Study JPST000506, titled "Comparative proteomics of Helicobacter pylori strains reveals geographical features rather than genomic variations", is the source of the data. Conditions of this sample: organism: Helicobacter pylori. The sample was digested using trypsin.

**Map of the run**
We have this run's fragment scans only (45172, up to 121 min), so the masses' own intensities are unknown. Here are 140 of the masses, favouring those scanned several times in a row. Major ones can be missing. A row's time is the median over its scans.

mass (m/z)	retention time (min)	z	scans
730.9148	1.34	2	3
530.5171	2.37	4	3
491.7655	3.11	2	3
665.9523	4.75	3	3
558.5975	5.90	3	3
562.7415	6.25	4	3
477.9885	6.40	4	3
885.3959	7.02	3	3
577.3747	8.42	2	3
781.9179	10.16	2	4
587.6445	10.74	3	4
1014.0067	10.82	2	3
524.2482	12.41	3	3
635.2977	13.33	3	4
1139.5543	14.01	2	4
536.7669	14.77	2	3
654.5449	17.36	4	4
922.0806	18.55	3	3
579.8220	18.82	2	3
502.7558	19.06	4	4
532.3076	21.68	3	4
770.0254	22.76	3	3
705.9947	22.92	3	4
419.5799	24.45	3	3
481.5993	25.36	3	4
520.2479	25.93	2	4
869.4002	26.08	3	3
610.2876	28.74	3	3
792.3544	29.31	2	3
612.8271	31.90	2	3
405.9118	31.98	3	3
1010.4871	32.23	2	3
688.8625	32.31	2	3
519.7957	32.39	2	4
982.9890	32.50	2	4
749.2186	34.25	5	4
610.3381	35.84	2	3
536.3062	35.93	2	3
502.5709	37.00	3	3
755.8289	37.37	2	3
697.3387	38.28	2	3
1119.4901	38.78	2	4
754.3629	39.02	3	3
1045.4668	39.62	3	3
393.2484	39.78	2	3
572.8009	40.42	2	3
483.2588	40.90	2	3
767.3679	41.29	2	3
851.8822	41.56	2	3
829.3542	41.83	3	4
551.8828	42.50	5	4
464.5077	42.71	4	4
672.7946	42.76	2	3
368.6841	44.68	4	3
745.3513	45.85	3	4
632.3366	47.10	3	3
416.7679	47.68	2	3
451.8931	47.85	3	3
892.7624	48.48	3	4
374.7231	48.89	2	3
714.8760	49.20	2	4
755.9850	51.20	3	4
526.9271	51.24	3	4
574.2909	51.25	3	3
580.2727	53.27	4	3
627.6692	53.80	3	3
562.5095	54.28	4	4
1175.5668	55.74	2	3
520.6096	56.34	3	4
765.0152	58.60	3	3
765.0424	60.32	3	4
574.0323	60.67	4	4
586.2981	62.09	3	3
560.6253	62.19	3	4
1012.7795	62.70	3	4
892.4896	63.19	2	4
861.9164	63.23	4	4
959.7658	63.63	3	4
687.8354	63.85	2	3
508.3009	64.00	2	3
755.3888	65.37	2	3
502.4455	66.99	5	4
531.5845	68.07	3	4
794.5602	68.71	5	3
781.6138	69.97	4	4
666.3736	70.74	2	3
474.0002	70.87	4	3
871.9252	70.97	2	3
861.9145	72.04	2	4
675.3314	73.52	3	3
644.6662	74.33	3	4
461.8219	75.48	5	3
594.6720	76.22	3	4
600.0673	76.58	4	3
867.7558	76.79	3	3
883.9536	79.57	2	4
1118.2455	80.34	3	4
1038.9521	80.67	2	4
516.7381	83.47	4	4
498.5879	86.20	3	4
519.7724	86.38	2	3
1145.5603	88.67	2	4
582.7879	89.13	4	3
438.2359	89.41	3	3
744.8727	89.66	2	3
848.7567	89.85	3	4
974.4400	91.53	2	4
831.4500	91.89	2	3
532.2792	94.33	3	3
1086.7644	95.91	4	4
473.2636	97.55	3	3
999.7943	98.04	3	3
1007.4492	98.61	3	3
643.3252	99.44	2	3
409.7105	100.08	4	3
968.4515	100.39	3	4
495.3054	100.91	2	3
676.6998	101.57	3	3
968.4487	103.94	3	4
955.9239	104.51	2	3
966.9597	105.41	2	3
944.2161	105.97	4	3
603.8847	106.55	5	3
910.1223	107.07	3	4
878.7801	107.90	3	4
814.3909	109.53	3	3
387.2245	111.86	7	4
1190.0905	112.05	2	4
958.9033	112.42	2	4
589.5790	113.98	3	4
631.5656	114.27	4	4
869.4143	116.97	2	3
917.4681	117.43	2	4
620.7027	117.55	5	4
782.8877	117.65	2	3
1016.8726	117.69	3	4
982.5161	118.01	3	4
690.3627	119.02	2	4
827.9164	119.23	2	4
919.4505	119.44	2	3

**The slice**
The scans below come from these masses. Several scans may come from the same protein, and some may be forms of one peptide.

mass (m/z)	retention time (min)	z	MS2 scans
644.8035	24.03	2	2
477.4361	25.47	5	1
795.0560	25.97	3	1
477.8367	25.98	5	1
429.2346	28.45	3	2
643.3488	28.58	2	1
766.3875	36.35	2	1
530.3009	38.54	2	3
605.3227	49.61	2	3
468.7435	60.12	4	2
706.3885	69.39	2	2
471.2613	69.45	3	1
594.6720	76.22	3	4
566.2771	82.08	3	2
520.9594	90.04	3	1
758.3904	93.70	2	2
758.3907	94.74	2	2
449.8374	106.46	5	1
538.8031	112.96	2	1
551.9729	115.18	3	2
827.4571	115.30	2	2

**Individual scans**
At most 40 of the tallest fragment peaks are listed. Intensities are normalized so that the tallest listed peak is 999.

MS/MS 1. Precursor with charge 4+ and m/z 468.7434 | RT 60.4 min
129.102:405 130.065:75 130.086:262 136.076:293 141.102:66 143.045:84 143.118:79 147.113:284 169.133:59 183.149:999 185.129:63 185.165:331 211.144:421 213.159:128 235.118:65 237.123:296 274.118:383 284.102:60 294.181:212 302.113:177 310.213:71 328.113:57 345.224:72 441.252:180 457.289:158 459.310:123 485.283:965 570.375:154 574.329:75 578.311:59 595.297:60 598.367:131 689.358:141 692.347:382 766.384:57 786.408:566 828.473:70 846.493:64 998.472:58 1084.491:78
Ranking:
- IPIVLDHSAC[+57.0215]STHFFK (confidence 90%)
Explained peaks: 183.149 a2, 211.144 b2, 129.102 y1-H2O, 147.113 y1, 130.086 y1-NH3, 294.181 y2, 441.252 y3, 1084.491 y9, 310.213 internal-PIV, 578.311 y4, 766.384 y6

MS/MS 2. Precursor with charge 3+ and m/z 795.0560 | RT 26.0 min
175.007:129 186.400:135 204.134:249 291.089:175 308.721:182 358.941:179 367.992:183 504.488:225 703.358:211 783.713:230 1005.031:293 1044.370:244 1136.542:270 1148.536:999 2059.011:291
Ranking:
- LDSHVHANYVVPTHYDSMIGK (confidence 60%)
Explained peaks: 1148.536 y10, 1136.542 b10, 204.134 y2

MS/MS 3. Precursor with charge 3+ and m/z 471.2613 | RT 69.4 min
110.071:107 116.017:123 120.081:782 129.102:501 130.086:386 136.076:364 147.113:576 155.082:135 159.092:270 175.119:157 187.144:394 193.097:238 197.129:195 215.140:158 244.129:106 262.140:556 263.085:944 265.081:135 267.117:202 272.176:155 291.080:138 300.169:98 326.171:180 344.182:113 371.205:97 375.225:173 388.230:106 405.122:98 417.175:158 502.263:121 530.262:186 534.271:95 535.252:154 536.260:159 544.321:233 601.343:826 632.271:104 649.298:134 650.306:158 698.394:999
Ranking:
- ITEWIAPGGVNVR (confidence 99%)
Explained peaks: 698.394 y7, 601.343 y6, 187.144 a2, 159.092 imm W, 544.321 y5, 197.129 b2-H2O, 530.262 b4, 326.171 b3-H2O, 215.140 b2, 417.175 internal-TEW, 175.119 y1, 502.263 a4, 344.182 b3, 388.230 y3, 371.205 y3-NH3

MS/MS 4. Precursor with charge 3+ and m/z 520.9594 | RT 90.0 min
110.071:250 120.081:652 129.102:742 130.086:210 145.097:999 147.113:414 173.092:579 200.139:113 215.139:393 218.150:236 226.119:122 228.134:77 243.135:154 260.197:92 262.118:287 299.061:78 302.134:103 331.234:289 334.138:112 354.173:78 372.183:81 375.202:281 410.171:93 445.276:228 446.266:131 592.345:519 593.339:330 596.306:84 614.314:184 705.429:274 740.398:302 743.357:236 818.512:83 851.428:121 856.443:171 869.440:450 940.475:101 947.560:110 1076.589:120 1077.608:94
Ranking:
- LENKEELLFNLAK (confidence 99%)
Explained peaks: 129.102 y1-H2O, 120.081 imm F, 592.345 y5, 147.113 y1, 215.139 a2, 331.234 y3, 262.118 internal-FN, 375.202 internal-LFN, 705.429 y6, 743.357 b6, 218.150 y2, 445.276 y4, 130.086 y1-NH3, 614.314 b5, 856.443 b7, 243.135 b2, 1076.589 y9, 200.139 y2-H2O, 947.560 y8, 596.306 b5-H2O, 818.512 y7, 372.183 b6^2, 228.134 internal-NL
Probable co-eluting peptide: TAEFFDALK (2+), giving 173.092 b2, 260.197 y2, 302.134 b3, 740.398 y6, 869.440 y7, 940.475 y8

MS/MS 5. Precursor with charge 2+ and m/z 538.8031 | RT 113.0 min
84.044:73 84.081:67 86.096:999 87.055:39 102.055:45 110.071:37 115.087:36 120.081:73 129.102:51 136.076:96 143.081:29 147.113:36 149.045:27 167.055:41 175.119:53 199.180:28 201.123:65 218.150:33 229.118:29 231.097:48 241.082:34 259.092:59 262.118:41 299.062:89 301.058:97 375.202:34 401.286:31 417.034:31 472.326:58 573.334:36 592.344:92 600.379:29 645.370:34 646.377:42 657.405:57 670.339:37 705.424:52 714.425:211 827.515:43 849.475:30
Relative to scan 4, this peptide measures about 484.26 Da lighter. Recurring here: that scan's y1, y2, y5 and y6. Shifted by that mass: scan 4's b6 to 259.092 (b2 here).
Ranking:
- EELLFNLAK (confidence 99%)
Explained peaks: 86.096 imm L/I, 592.344 y5, 84.044 imm E-H2O, 120.081 imm F, 84.081 imm K-NH3, 201.123 y2-NH3, 259.092 b2, 705.424 y6, 129.102 y1-H2O, 231.097 a2, 102.055 a1, 262.118 internal-FN, 87.055 imm N, 147.113 y1, 375.202 internal-LFN, 241.082 b2-H2O, 218.150 y2

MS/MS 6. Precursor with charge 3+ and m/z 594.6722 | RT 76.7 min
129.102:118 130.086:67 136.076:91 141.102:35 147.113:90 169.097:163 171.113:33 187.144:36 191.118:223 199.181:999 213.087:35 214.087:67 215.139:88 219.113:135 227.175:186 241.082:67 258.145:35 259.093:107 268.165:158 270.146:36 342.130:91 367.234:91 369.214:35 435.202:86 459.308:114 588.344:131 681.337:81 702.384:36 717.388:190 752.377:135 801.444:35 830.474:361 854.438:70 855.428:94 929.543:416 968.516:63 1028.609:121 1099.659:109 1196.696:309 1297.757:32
Ranking:
- LIEETPAVVLEEGVRK (confidence 99%)
Explained peaks: 199.181 a2, 929.543 y8, 830.474 y7, 1196.696 y11, 717.388 y6, 227.175 b2, 169.097 internal-PA, 268.165 internal-PAV, 588.344 y5, 1028.609 y9, 129.102 y1-H2O, 459.308 y4, 1099.659 y10, 259.093 internal-EE, 367.234 internal-PAVV, 147.113 y1, 241.082 internal-EE-H2O, 130.086 y1-NH3, 270.146 internal-TPA, 369.214 internal-TPAV, 141.102 internal-PA-CO, 171.113 internal-AV, 1297.757 y12

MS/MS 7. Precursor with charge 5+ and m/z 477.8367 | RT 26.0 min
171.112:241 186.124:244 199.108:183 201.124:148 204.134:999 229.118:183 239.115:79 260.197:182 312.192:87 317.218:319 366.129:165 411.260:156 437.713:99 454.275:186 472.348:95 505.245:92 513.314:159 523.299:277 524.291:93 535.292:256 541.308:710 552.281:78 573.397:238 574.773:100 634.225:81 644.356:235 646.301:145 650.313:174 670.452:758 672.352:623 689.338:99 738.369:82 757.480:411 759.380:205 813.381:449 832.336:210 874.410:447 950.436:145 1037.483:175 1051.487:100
Ranking:
- LDSHVHANYVVPTHYDSMIGK selected as M+2 (confidence 99%)
Explained peaks: 204.134 y2, 813.381 y7, 874.410 b8, 317.218 y3, 535.292 y5, 186.124 y2-H2O, 229.118 b2, 1037.483 b9, 650.313 y6, 366.129 internal-YDS, 201.124 a2, 950.436 y8, 574.773 y10^2, 1051.487 y9, 689.338 b6, 437.713 b8^2, 552.281 b5

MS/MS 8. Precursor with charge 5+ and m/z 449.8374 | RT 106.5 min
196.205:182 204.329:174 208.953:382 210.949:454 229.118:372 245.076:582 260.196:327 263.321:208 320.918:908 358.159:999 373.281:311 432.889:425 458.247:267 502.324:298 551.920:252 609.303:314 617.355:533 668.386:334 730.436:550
Ranking:
- ERVSHGHNEDQILLDELLK (confidence 50%)
- ERVSQGHHEDQVLLDELLK (confidence 40%)
Different peptides fit this precursor.
Explained peaks (top candidate): 358.159 internal-LDE, 730.436 y6, 617.355 y5, 260.196 y2, 609.303 b5, 373.281 y3, 502.324 y4

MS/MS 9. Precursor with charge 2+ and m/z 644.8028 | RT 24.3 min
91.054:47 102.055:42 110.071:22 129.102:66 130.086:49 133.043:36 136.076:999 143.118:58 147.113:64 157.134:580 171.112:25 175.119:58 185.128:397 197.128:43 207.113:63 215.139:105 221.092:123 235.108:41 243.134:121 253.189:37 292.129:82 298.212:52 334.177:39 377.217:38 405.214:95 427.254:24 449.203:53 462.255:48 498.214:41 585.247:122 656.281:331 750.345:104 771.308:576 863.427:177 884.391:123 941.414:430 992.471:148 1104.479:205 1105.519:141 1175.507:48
Ranking:
- LAYGIDASC[+57.0215]YR (confidence 99%)
Explained peaks: 136.076 imm Y, 157.134 a2, 771.308 y6, 941.414 y8, 185.128 b2, 656.281 y5, 1104.479 y9, 221.092 internal-YG, 884.391 y7, 585.247 y4, 405.214 b4, 292.129 internal-AYG, 207.113 internal-AY-CO, 175.119 y1, 143.118 internal-GI-CO, 449.203 internal-YGID, 1175.507 y10, 498.214 y3, 235.108 internal-AY, 334.177 internal-YGI, 377.217 a4, 133.043 imm C(cam), 171.112 internal-GI

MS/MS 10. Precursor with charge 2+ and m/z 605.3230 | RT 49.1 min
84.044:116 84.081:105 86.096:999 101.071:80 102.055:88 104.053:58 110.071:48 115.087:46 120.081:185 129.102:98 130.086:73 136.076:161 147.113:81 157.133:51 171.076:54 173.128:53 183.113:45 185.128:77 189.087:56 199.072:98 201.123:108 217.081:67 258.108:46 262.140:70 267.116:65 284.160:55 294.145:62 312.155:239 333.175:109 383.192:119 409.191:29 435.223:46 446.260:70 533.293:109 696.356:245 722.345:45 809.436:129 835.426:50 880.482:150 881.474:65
Ranking:
- ESIAIYSIADK (confidence 99%)
Explained peaks: 86.096 imm L/I, 696.356 y6, 312.155 b3-H2O, 136.076 imm Y, 880.482 y8, 809.436 y7, 383.192 b4-H2O, 84.044 imm E-H2O, 333.175 y3, 533.293 y5, 201.123 internal-SI, 84.081 imm K-NH3, 129.102 y1-H2O, 199.072 b2-H2O, 102.055 a1, 147.113 y1, 185.128 internal-IA, 130.086 y1-NH3, 446.260 y4, 262.140 y2, 217.081 b2, 189.087 a2, 173.128 internal-SI-CO, 157.133 internal-IA-CO, 435.223 internal-AIYS, 183.113 internal-SI-H2O

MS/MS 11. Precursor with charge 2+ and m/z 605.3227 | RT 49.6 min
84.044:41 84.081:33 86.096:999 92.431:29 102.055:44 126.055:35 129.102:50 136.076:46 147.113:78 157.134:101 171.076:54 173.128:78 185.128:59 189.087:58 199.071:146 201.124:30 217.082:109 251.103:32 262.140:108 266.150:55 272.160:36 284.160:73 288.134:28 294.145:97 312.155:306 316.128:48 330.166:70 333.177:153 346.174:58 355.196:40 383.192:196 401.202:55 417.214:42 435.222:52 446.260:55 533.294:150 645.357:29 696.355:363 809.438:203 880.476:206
The same precursor as scan 10. Shared peaks include scan 10's y1, y2, y3, y4, y5, y6, y7 and y8.
Ranking:
- ESIAIYSIADK (confidence 99%)
Explained peaks: 86.096 imm L/I, 696.355 y6, 312.155 b3-H2O, 880.476 y8, 809.438 y7, 383.192 b4-H2O, 333.177 y3, 533.294 y5, 199.071 b2-H2O, 217.082 b2, 262.140 y2, 157.134 internal-IA-CO, 173.128 internal-SI-CO, 147.113 y1, 330.166 b3, 185.128 internal-IA, 189.087 a2, 401.202 b4, 446.260 y4, 435.222 internal-AIYS, 129.102 y1-H2O, 136.076 imm Y, 102.055 a1, 84.044 imm E-H2O, 272.160 internal-SIA, 84.081 imm K-NH3, 251.103 internal-YS, 201.124 internal-SI

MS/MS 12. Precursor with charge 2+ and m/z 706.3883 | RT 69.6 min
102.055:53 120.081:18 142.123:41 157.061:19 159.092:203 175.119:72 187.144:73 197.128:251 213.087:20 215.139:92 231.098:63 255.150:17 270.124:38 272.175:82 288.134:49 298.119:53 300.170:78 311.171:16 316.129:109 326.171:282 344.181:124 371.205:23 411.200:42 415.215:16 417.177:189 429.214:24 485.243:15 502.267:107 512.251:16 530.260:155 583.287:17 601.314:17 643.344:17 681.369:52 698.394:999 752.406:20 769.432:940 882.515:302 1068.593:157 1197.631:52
Same neutral mass as scan 3, at another charge and at about the same time. Recurring here: that scan's b2, b3, b4, y1 and y7.
Ranking:
- ITEWIAPGGVNVR (confidence 99%)
Explained peaks: 698.394 y7, 769.432 y8, 882.515 y9, 326.171 b3-H2O, 197.128 b2-H2O, 159.092 imm W, 417.177 internal-TEW, 1068.593 y10, 530.260 b4, 344.181 b3, 316.129 internal-EW, 502.267 a4, 215.139 b2, 272.175 internal-WI-CO, 300.170 internal-WI, 187.144 a2, 175.119 y1, 231.098 internal-TE, 298.119 internal-EW-H2O, 102.055 imm E, 681.369 y7-NH3, 1197.631 y11, 288.134 internal-EW-CO, 411.200 internal-EWI-H2O, 429.214 internal-EWI, 371.205 y3-NH3, 213.087 internal-TE-H2O, 752.406 y8-NH3, 643.344 b5, 311.171 internal-PGGV, 512.251 b4-H2O

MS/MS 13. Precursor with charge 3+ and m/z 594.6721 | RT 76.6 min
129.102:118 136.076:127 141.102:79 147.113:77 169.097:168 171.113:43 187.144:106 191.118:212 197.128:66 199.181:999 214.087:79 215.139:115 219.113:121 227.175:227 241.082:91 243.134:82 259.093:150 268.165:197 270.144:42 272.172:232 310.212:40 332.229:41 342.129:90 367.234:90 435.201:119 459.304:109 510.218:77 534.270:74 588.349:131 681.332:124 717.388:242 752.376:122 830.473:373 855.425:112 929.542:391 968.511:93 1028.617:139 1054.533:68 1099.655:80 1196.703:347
Same precursor as scan 6 and at about the same time. Recurring here: scan 6's y4, y5, y6, y7, y8, y9, y10 and y11.
Ranking:
- LIEETPAVVLEEGVRK (confidence 99%)
Explained peaks: 199.181 a2, 929.542 y8, 830.473 y7, 1196.703 y11, 717.388 y6, 227.175 b2, 268.165 internal-PAV, 169.097 internal-PA, 259.093 internal-EE, 1028.617 y9, 588.349 y5, 129.102 y1-H2O, 215.139 internal-IE-CO, 459.304 y4, 241.082 internal-EE-H2O, 367.234 internal-PAVV, 243.134 internal-IE, 1099.655 y10, 141.102 internal-PA-CO, 147.113 y1, 171.113 internal-AV, 270.144 internal-TPA

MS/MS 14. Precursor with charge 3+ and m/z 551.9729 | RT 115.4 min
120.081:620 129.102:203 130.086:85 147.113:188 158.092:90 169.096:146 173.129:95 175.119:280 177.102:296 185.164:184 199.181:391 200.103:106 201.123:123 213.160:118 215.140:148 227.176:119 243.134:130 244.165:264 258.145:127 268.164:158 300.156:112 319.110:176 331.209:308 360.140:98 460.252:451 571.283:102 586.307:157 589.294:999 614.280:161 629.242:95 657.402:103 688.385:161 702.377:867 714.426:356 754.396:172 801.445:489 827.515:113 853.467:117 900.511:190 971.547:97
Compared with scan 13, this peptide measures about 128.10 Da lighter. The peaks in common include that scan's b2. Shifted by that mass: scan 13's y4 to 331.209 (y3 here), y5 to 460.252 (y4 here), y6 to 589.294 (y5 here), y7 to 702.377 (y6 here), y8 to 801.445 (y7 here).
Ranking:
- LIEETPAVVLEEGVR (confidence 99%)
Explained peaks: 589.294 y5, 702.377 y6, 801.445 y7, 460.252 y4, 199.181 a2, 331.209 y3, 175.119 y1, 900.511 y8, 185.164 internal-VL-CO, 754.396 b7, 268.164 internal-PAV, 586.307 b5, 215.140 internal-IE-CO, 169.096 internal-PA, 243.134 internal-IE, 227.176 b2, 213.160 internal-VL, 853.467 b8, 571.283 y5-H2O, 360.140 internal-EET, 971.547 y9, 158.092 y1-NH3

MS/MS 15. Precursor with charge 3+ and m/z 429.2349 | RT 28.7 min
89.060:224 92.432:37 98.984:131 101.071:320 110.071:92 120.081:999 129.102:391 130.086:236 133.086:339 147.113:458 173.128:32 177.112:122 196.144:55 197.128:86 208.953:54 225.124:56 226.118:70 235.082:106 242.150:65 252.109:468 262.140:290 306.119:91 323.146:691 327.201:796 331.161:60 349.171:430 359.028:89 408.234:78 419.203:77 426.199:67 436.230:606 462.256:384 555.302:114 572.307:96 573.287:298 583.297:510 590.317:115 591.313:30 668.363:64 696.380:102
Ranking:
- NHAIFLQLSDK (confidence 99%)
Explained peaks: 120.081 imm F, 323.146 b3, 436.230 b4, 583.297 b5, 252.109 b2, 147.113 y1, 349.171 y3, 129.102 y1-H2O, 462.256 y4, 101.071 imm Q, 573.287 y5-NH3, 262.140 y2, 130.086 y1-NH3, 590.317 y5, 555.302 a5, 235.082 b2-NH3, 696.380 b6, 572.307 y5-H2O, 110.071 imm H, 306.119 b3-NH3, 408.234 a4, 419.203 b4-NH3, 242.150 internal-LQ, 331.161 y3-H2O

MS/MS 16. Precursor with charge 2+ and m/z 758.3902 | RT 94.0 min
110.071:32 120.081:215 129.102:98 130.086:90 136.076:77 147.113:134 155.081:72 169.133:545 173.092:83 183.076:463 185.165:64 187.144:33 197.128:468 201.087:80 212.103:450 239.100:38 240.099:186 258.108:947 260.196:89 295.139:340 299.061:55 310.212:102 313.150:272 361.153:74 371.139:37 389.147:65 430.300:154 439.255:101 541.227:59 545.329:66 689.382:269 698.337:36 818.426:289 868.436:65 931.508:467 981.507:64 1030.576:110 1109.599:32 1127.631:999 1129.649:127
Ranking:
- EAGMPVIEGSDGLLK (confidence 99%)
Explained peaks: 1127.631 y11, 258.108 b3, 169.133 internal-PV-CO, 197.128 internal-PV, 931.508 y9, 183.076 b2-H2O, 818.426 y8, 689.382 y7, 240.099 b3-H2O, 430.300 y4, 147.113 y1, 1030.576 y10, 310.212 internal-PVI, 439.255 internal-PVIE, 129.102 y1-H2O, 130.086 y1-NH3, 260.196 y2, 173.092 a2, 201.087 b2, 361.153 a4, 545.329 y5, 389.147 b4, 371.139 b4-H2O

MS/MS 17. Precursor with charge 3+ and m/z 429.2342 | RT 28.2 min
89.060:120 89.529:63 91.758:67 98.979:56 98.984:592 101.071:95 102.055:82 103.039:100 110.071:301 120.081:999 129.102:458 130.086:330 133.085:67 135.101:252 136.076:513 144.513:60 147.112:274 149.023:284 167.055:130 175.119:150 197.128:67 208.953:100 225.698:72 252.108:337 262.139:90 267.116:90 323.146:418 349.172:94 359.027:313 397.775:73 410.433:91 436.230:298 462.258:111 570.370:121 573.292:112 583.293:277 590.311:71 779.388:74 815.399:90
Same precursor as scan 15. Recurring here: that scan's b3, b4, b5, y1, y2, y3, y4 and y5.
Ranking:
- NHAIFLQLSDK (confidence 99%)
Explained peaks: 120.081 imm F, 129.102 y1-H2O, 323.146 b3, 252.108 b2, 130.086 y1-NH3, 110.071 imm H, 436.230 b4, 583.293 b5, 147.112 y1, 573.292 y5-NH3, 462.258 y4, 101.071 imm Q, 349.172 y3, 262.139 y2, 590.311 y5

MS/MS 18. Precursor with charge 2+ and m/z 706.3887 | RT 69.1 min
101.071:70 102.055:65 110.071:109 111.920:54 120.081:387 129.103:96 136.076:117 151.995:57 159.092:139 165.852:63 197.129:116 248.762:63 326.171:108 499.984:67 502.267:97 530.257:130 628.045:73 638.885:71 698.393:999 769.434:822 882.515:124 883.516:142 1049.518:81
Same precursor as scan 12. Recurring here: scan 12's b4, y7, y8 and y9.
Ranking:
- ITEWIAPGGVNVR (confidence 90%)
Explained peaks: 698.393 y7, 769.434 y8, 159.092 imm W, 530.257 b4, 882.515 y9, 197.129 b2-H2O, 326.171 b3-H2O, 502.267 a4, 102.055 imm E

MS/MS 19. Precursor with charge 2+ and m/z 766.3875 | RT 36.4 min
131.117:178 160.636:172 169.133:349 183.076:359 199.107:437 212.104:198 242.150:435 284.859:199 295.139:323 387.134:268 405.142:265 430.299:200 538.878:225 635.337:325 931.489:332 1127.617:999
Against scan 16, the neutral mass is about 15.99 Da heavier. Recurring here: that scan's y4 and y11. Shifted by that mass: scan 16's b4 to 405.142.
Ranking:
- EAGM[+15.9949]PVIEGSDGLLK (confidence 60%)
Explained peaks: 1127.617 y11, 183.076 b2-H2O, 387.134 b4-H2O, 405.142 b4, 430.299 y4

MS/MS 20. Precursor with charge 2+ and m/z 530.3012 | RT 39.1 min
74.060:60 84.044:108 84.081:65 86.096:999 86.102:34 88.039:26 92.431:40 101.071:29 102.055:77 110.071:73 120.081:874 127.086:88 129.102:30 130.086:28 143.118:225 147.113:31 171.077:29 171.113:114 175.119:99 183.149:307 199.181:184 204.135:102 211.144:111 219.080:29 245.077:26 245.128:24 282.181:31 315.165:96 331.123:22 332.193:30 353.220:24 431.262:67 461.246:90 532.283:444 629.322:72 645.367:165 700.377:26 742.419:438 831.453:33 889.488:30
Ranking:
- GIFPIAASQR (confidence 99%)
Explained peaks: 86.096 imm L/I, 120.081 imm F, 532.283 y5, 742.419 y7, 183.149 internal-PI-CO, 143.118 a2, 645.367 y6, 171.113 b2, 211.144 internal-PI, 84.044 imm Q-NH3, 175.119 y1, 461.246 y4, 282.181 internal-PIA, 889.488 y8, 101.071 imm Q, 353.220 internal-PIAA, 245.128 internal-FP

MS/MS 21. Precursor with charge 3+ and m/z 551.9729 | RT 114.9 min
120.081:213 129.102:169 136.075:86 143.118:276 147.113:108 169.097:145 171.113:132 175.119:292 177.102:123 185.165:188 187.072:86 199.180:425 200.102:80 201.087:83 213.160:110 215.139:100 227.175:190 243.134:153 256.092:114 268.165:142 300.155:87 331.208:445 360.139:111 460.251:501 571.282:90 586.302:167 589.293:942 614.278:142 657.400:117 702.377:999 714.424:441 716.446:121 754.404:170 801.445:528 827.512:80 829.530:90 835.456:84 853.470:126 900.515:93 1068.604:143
The same precursor as scan 14. The peaks in common include scan 14's b8, y1, y3, y4, y5, y6, y7 and y8.
Ranking:
- LIEETPAVVLEEGVR (confidence 99%)
Explained peaks: 702.377 y6, 589.293 y5, 801.445 y7, 460.251 y4, 331.208 y3, 199.180 a2, 175.119 y1, 143.118 internal-AV-CO, 227.175 b2, 185.165 internal-VL-CO, 754.404 b7, 586.302 b5, 243.134 internal-IE, 169.097 internal-PA, 1068.604 y10, 268.165 internal-PAV, 171.113 internal-AV, 853.470 b8, 360.139 internal-EET, 213.160 internal-VL, 215.139 internal-IE-CO, 900.515 y8, 571.282 y5-H2O, 187.072 internal-EG, 835.456 b8-H2O

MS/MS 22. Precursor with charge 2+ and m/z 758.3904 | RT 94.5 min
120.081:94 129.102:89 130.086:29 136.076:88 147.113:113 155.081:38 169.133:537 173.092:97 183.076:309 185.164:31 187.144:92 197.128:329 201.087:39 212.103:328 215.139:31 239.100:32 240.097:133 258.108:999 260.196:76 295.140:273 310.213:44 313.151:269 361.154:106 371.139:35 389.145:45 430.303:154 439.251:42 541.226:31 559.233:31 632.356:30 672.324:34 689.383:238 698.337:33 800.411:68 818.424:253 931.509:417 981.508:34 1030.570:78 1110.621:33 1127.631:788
Same precursor as scan 16. The peaks in common include that scan's y1, y2, y4, y7, y8, y9, y10 and y11.
Ranking:
- EAGMPVIEGSDGLLK (confidence 99%)
Explained peaks: 258.108 b3, 1127.631 y11, 169.133 internal-PV-CO, 931.509 y9, 197.128 internal-PV, 183.076 b2-H2O, 818.424 y8, 689.383 y7, 430.303 y4, 240.097 b3-H2O, 147.113 y1, 361.154 a4, 173.092 a2, 129.102 y1-H2O, 1030.570 y10, 260.196 y2, 800.411 y8-H2O, 389.145 b4, 310.213 internal-PVI, 439.251 internal-PVIE, 201.087 b2, 371.139 b4-H2O, 632.356 y6, 130.086 y1-NH3

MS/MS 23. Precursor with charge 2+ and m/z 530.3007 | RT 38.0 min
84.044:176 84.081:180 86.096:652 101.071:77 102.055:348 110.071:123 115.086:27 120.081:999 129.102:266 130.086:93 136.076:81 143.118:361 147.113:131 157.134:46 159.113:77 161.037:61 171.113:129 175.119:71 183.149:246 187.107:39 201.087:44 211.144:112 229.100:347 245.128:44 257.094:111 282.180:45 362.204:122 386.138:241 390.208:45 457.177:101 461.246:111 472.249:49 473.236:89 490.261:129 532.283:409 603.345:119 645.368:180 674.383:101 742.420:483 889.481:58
The same precursor as scan 20. Shared peaks include scan 20's b2, y1, y4, y5, y6, y7 and y8.
Ranking:
- GIFPIAASQR (confidence 99%)
Explained peaks: 120.081 imm F, 86.096 imm L/I, 742.420 y7, 532.283 y5, 143.118 a2, 183.149 internal-PI-CO, 645.368 y6, 84.044 imm Q-NH3, 171.113 b2, 211.144 internal-PI, 461.246 y4, 101.071 imm Q, 175.119 y1, 889.481 y8, 282.180 internal-PIA, 390.208 y3, 245.128 internal-FP

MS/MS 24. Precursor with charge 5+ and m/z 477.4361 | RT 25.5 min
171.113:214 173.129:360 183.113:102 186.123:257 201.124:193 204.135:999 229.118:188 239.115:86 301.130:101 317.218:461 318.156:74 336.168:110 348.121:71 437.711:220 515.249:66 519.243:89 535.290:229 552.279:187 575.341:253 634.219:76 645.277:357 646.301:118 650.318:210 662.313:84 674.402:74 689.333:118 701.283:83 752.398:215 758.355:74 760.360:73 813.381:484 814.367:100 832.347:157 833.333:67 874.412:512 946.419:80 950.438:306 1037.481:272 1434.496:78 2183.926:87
Ranking:
- LDSHVHANYVVPTHYDSMIGK (confidence 99%)
Explained peaks: 204.135 y2, 874.412 b8, 813.381 y7, 317.218 y3, 950.438 y8, 1037.481 b9, 186.123 y2-H2O, 535.290 y5, 437.711 b8^2, 171.113 internal-IG, 650.318 y6, 201.124 a2, 229.118 b2, 552.279 b5, 689.333 b6, 336.168 b6-H2O^2, 301.130 internal-HY, 519.243 b9^2, 239.115 internal-TH, 701.283 internal-PTHYDS

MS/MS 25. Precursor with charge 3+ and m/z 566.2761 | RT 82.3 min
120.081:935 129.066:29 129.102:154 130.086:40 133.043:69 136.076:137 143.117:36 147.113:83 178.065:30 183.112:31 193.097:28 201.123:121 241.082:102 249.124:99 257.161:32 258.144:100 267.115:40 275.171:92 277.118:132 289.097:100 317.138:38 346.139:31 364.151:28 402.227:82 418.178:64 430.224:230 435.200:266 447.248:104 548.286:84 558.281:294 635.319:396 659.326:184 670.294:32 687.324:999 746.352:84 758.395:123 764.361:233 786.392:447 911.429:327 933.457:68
Ranking:
- RC[+57.0215]IQEVFESLC[+57.0215]QK (confidence 99%)
Explained peaks: 687.324 b5, 120.081 imm F, 786.392 b6, 635.319 y5, 911.429 y7, 558.281 b4, 435.200 y3, 764.361 y6, 430.224 b3, 659.326 a5, 129.102 y1-H2O, 277.118 internal-FE, 758.395 a6, 201.123 internal-SL, 258.144 y2-NH3, 289.097 internal-C[+57.0215]Q, 249.124 internal-FE-CO, 275.171 y2, 548.286 y4, 746.352 y6-H2O, 147.113 y1, 402.227 a3, 133.043 imm C(cam), 933.457 b7, 418.178 y3-NH3, 130.086 y1-NH3, 317.138 b2, 670.294 b5-NH3, 257.161 y2-H2O, 183.112 internal-SL-H2O, 346.139 internal-FES-H2O, 364.151 internal-FES

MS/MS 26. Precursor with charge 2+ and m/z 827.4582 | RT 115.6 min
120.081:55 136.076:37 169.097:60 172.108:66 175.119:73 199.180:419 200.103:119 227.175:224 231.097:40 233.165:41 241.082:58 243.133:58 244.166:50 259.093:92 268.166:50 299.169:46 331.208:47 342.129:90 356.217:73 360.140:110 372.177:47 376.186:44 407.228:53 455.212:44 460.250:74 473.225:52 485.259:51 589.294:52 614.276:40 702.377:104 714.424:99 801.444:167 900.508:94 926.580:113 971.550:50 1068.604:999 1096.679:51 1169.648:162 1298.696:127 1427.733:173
The same neutral mass as scan 14, at another charge and at about the same time. Recurring here: scan 14's y1, y3, y4, y5, y6, y7, y8 and y9.
Ranking:
- LIEETPAVVLEEGVR (confidence 99%)
Explained peaks: 1068.604 y10, 199.180 a2, 227.175 b2, 1427.733 y13, 801.444 y7, 1169.648 y11, 1298.696 y12, 360.140 internal-EET, 702.377 y6, 900.508 y8, 259.093 internal-EE, 342.129 internal-EET-H2O, 460.250 y4, 175.119 y1, 356.217 b3, 169.097 internal-PA, 241.082 internal-EE-H2O, 243.133 internal-IE, 473.225 internal-IEET, 589.294 y5, 485.259 b4, 268.166 internal-PAV, 971.550 y9, 372.177 internal-IEE, 331.208 y3, 231.097 internal-ET

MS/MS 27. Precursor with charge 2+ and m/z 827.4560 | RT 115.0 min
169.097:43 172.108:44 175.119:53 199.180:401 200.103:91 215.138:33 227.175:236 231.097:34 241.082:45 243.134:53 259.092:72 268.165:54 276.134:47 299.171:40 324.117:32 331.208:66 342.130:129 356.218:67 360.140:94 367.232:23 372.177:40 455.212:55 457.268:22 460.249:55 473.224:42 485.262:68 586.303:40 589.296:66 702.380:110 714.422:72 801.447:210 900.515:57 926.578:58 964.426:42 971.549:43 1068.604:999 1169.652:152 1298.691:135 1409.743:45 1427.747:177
Same neutral mass as scan 14, at another charge and at about the same time. Shared peaks include that scan's y1, y3, y4, y5, y6, y7, y8 and y9.
Ranking:
- LIEETPAVVLEEGVR (confidence 99%)
Explained peaks: 1068.604 y10, 199.180 a2, 227.175 b2, 801.447 y7, 1427.747 y13, 1169.652 y11, 1298.691 y12, 342.130 internal-EET-H2O, 702.380 y6, 360.140 internal-EET, 259.092 internal-EE, 485.262 b4, 356.218 b3, 589.296 y5, 331.208 y3, 900.515 y8, 460.249 y4, 268.165 internal-PAV, 243.134 internal-IE, 175.119 y1, 241.082 internal-EE-H2O, 1409.743 y13-H2O, 169.097 internal-PA, 971.549 y9, 473.224 internal-IEET, 372.177 internal-IEE, 586.303 b5, 231.097 internal-ET, 215.138 internal-IE-CO, 367.232 internal-PAVV, 457.268 a4

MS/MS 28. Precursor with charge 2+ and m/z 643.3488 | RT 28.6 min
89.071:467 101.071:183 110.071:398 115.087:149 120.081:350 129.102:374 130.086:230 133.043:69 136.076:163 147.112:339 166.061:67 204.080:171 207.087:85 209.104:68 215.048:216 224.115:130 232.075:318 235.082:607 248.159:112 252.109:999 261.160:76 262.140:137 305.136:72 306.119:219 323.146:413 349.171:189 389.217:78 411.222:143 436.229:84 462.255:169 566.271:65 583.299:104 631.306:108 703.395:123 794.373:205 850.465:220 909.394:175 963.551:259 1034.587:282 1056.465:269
Same neutral mass as scan 15, at another charge and at about the same time. The peaks in common include scan 15's b2, b3, b4, b5, y1, y2, y3 and y4.
Ranking:
- NHAIFLQLSDK (confidence 99%)
Explained peaks: 252.109 b2, 235.082 b2-NH3, 323.146 b3, 110.071 imm H, 129.102 y1-H2O, 120.081 imm F, 147.112 y1, 1034.587 y9, 963.551 y8, 130.086 y1-NH3, 850.465 y7, 306.119 b3-NH3, 349.171 y3, 101.071 imm Q, 462.255 y4, 262.140 y2, 224.115 a2, 703.395 y6, 583.299 b5, 436.229 b4, 389.217 internal-FLQ, 261.160 internal-IF, 305.136 b3-H2O, 209.104 internal-HA, 566.271 b5-NH3
Probable co-eluting peptide: AC[+57.0215]FDYGYYTK (2+), giving 232.075 b2, 248.159 y2, 411.222 y3, 631.306 y5, 794.373 y6, 909.394 y7, 1056.465 y8

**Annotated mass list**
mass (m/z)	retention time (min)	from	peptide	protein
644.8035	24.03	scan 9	LAYGIDASC[+57.0215]YR	D-lactate dehydrogenase (cytochrome) (A0A7K1P0Q3)
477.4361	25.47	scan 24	LDSHVHANYVVPTHYDSMIGK	a variant or close relative of Biotin carboxylase (A0ABD7CDF9)
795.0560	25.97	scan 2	LDSHVHANYVVPTHYDSMIGK (uncertain)	a variant or close relative of Biotin carboxylase (A0ABD7CDF9), if the peptide is right
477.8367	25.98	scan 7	LDSHVHANYVVPTHYDSMIGK selected as M+2	a variant or close relative of Biotin carboxylase (A0ABD7CDF9)
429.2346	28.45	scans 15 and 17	NHAIFLQLSDK	D-lactate dehydrogenase (cytochrome) (A0A7K1P0Q3)
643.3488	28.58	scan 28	NHAIFLQLSDK	D-lactate dehydrogenase (cytochrome) (A0A7K1P0Q3)
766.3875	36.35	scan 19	EAGM[+15.9949]PVIEGSDGLLK (uncertain)	Biotin carboxylase (A0ABD7CDF9), if the peptide is right
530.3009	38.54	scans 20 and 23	GIFPIAASQR	D-lactate dehydrogenase (cytochrome) (A0A7K1P0Q3)
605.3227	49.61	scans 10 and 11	ESIAIYSIADK	Biotin carboxylase (A0ABD7CDF9)
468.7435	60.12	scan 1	IPIVLDHSAC[+57.0215]STHFFK	D-lactate dehydrogenase (cytochrome) (A0A7K1P0Q3)
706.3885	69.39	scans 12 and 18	ITEWIAPGGVNVR	Biotin carboxylase (A0ABD7CDF9)
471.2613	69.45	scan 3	ITEWIAPGGVNVR	Biotin carboxylase (A0ABD7CDF9)
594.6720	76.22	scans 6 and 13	LIEETPAVVLEEGVRK	Biotin carboxylase (A0ABD7CDF9)
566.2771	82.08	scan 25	RC[+57.0215]IQEVFESLC[+57.0215]QK	a variant or close relative of D-lactate dehydrogenase (cytochrome) (A0A7K1P0Q3)
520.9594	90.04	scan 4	LENKEELLFNLAK	D-lactate dehydrogenase (cytochrome) (A0A7K1P0Q3)
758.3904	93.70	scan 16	EAGMPVIEGSDGLLK	Biotin carboxylase (A0ABD7CDF9)
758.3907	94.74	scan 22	EAGMPVIEGSDGLLK	Biotin carboxylase (A0ABD7CDF9)
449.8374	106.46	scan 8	ERVSHGHNEDQILLDELLK (uncertain)	D-lactate dehydrogenase (cytochrome) (A0A7K1P0Q3), if the peptide is right
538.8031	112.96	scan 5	EELLFNLAK	D-lactate dehydrogenase (cytochrome) (A0A7K1P0Q3)
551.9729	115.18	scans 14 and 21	LIEETPAVVLEEGVR	Biotin carboxylase (A0ABD7CDF9)
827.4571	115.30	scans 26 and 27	LIEETPAVVLEEGVR	Biotin carboxylase (A0ABD7CDF9)

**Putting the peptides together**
- Scans 1, 4, 5, 9, 15, 17, 20, 23, 25 and 28: 7 peptides of D-lactate dehydrogenase (cytochrome) (F7218_04045, A0A7K1P0Q3) or of its close relatives. Scan 8 may belong here too.
- Scans 3, 6, 7, 10, 11, 12, 13, 14, 16, 18, 21, 22, 24, 26 and 27: 6 peptides of Biotin carboxylase (HGK51_05130, A0ABD7CDF9) or of its close relatives. Scans 2 and 19 may belong here too.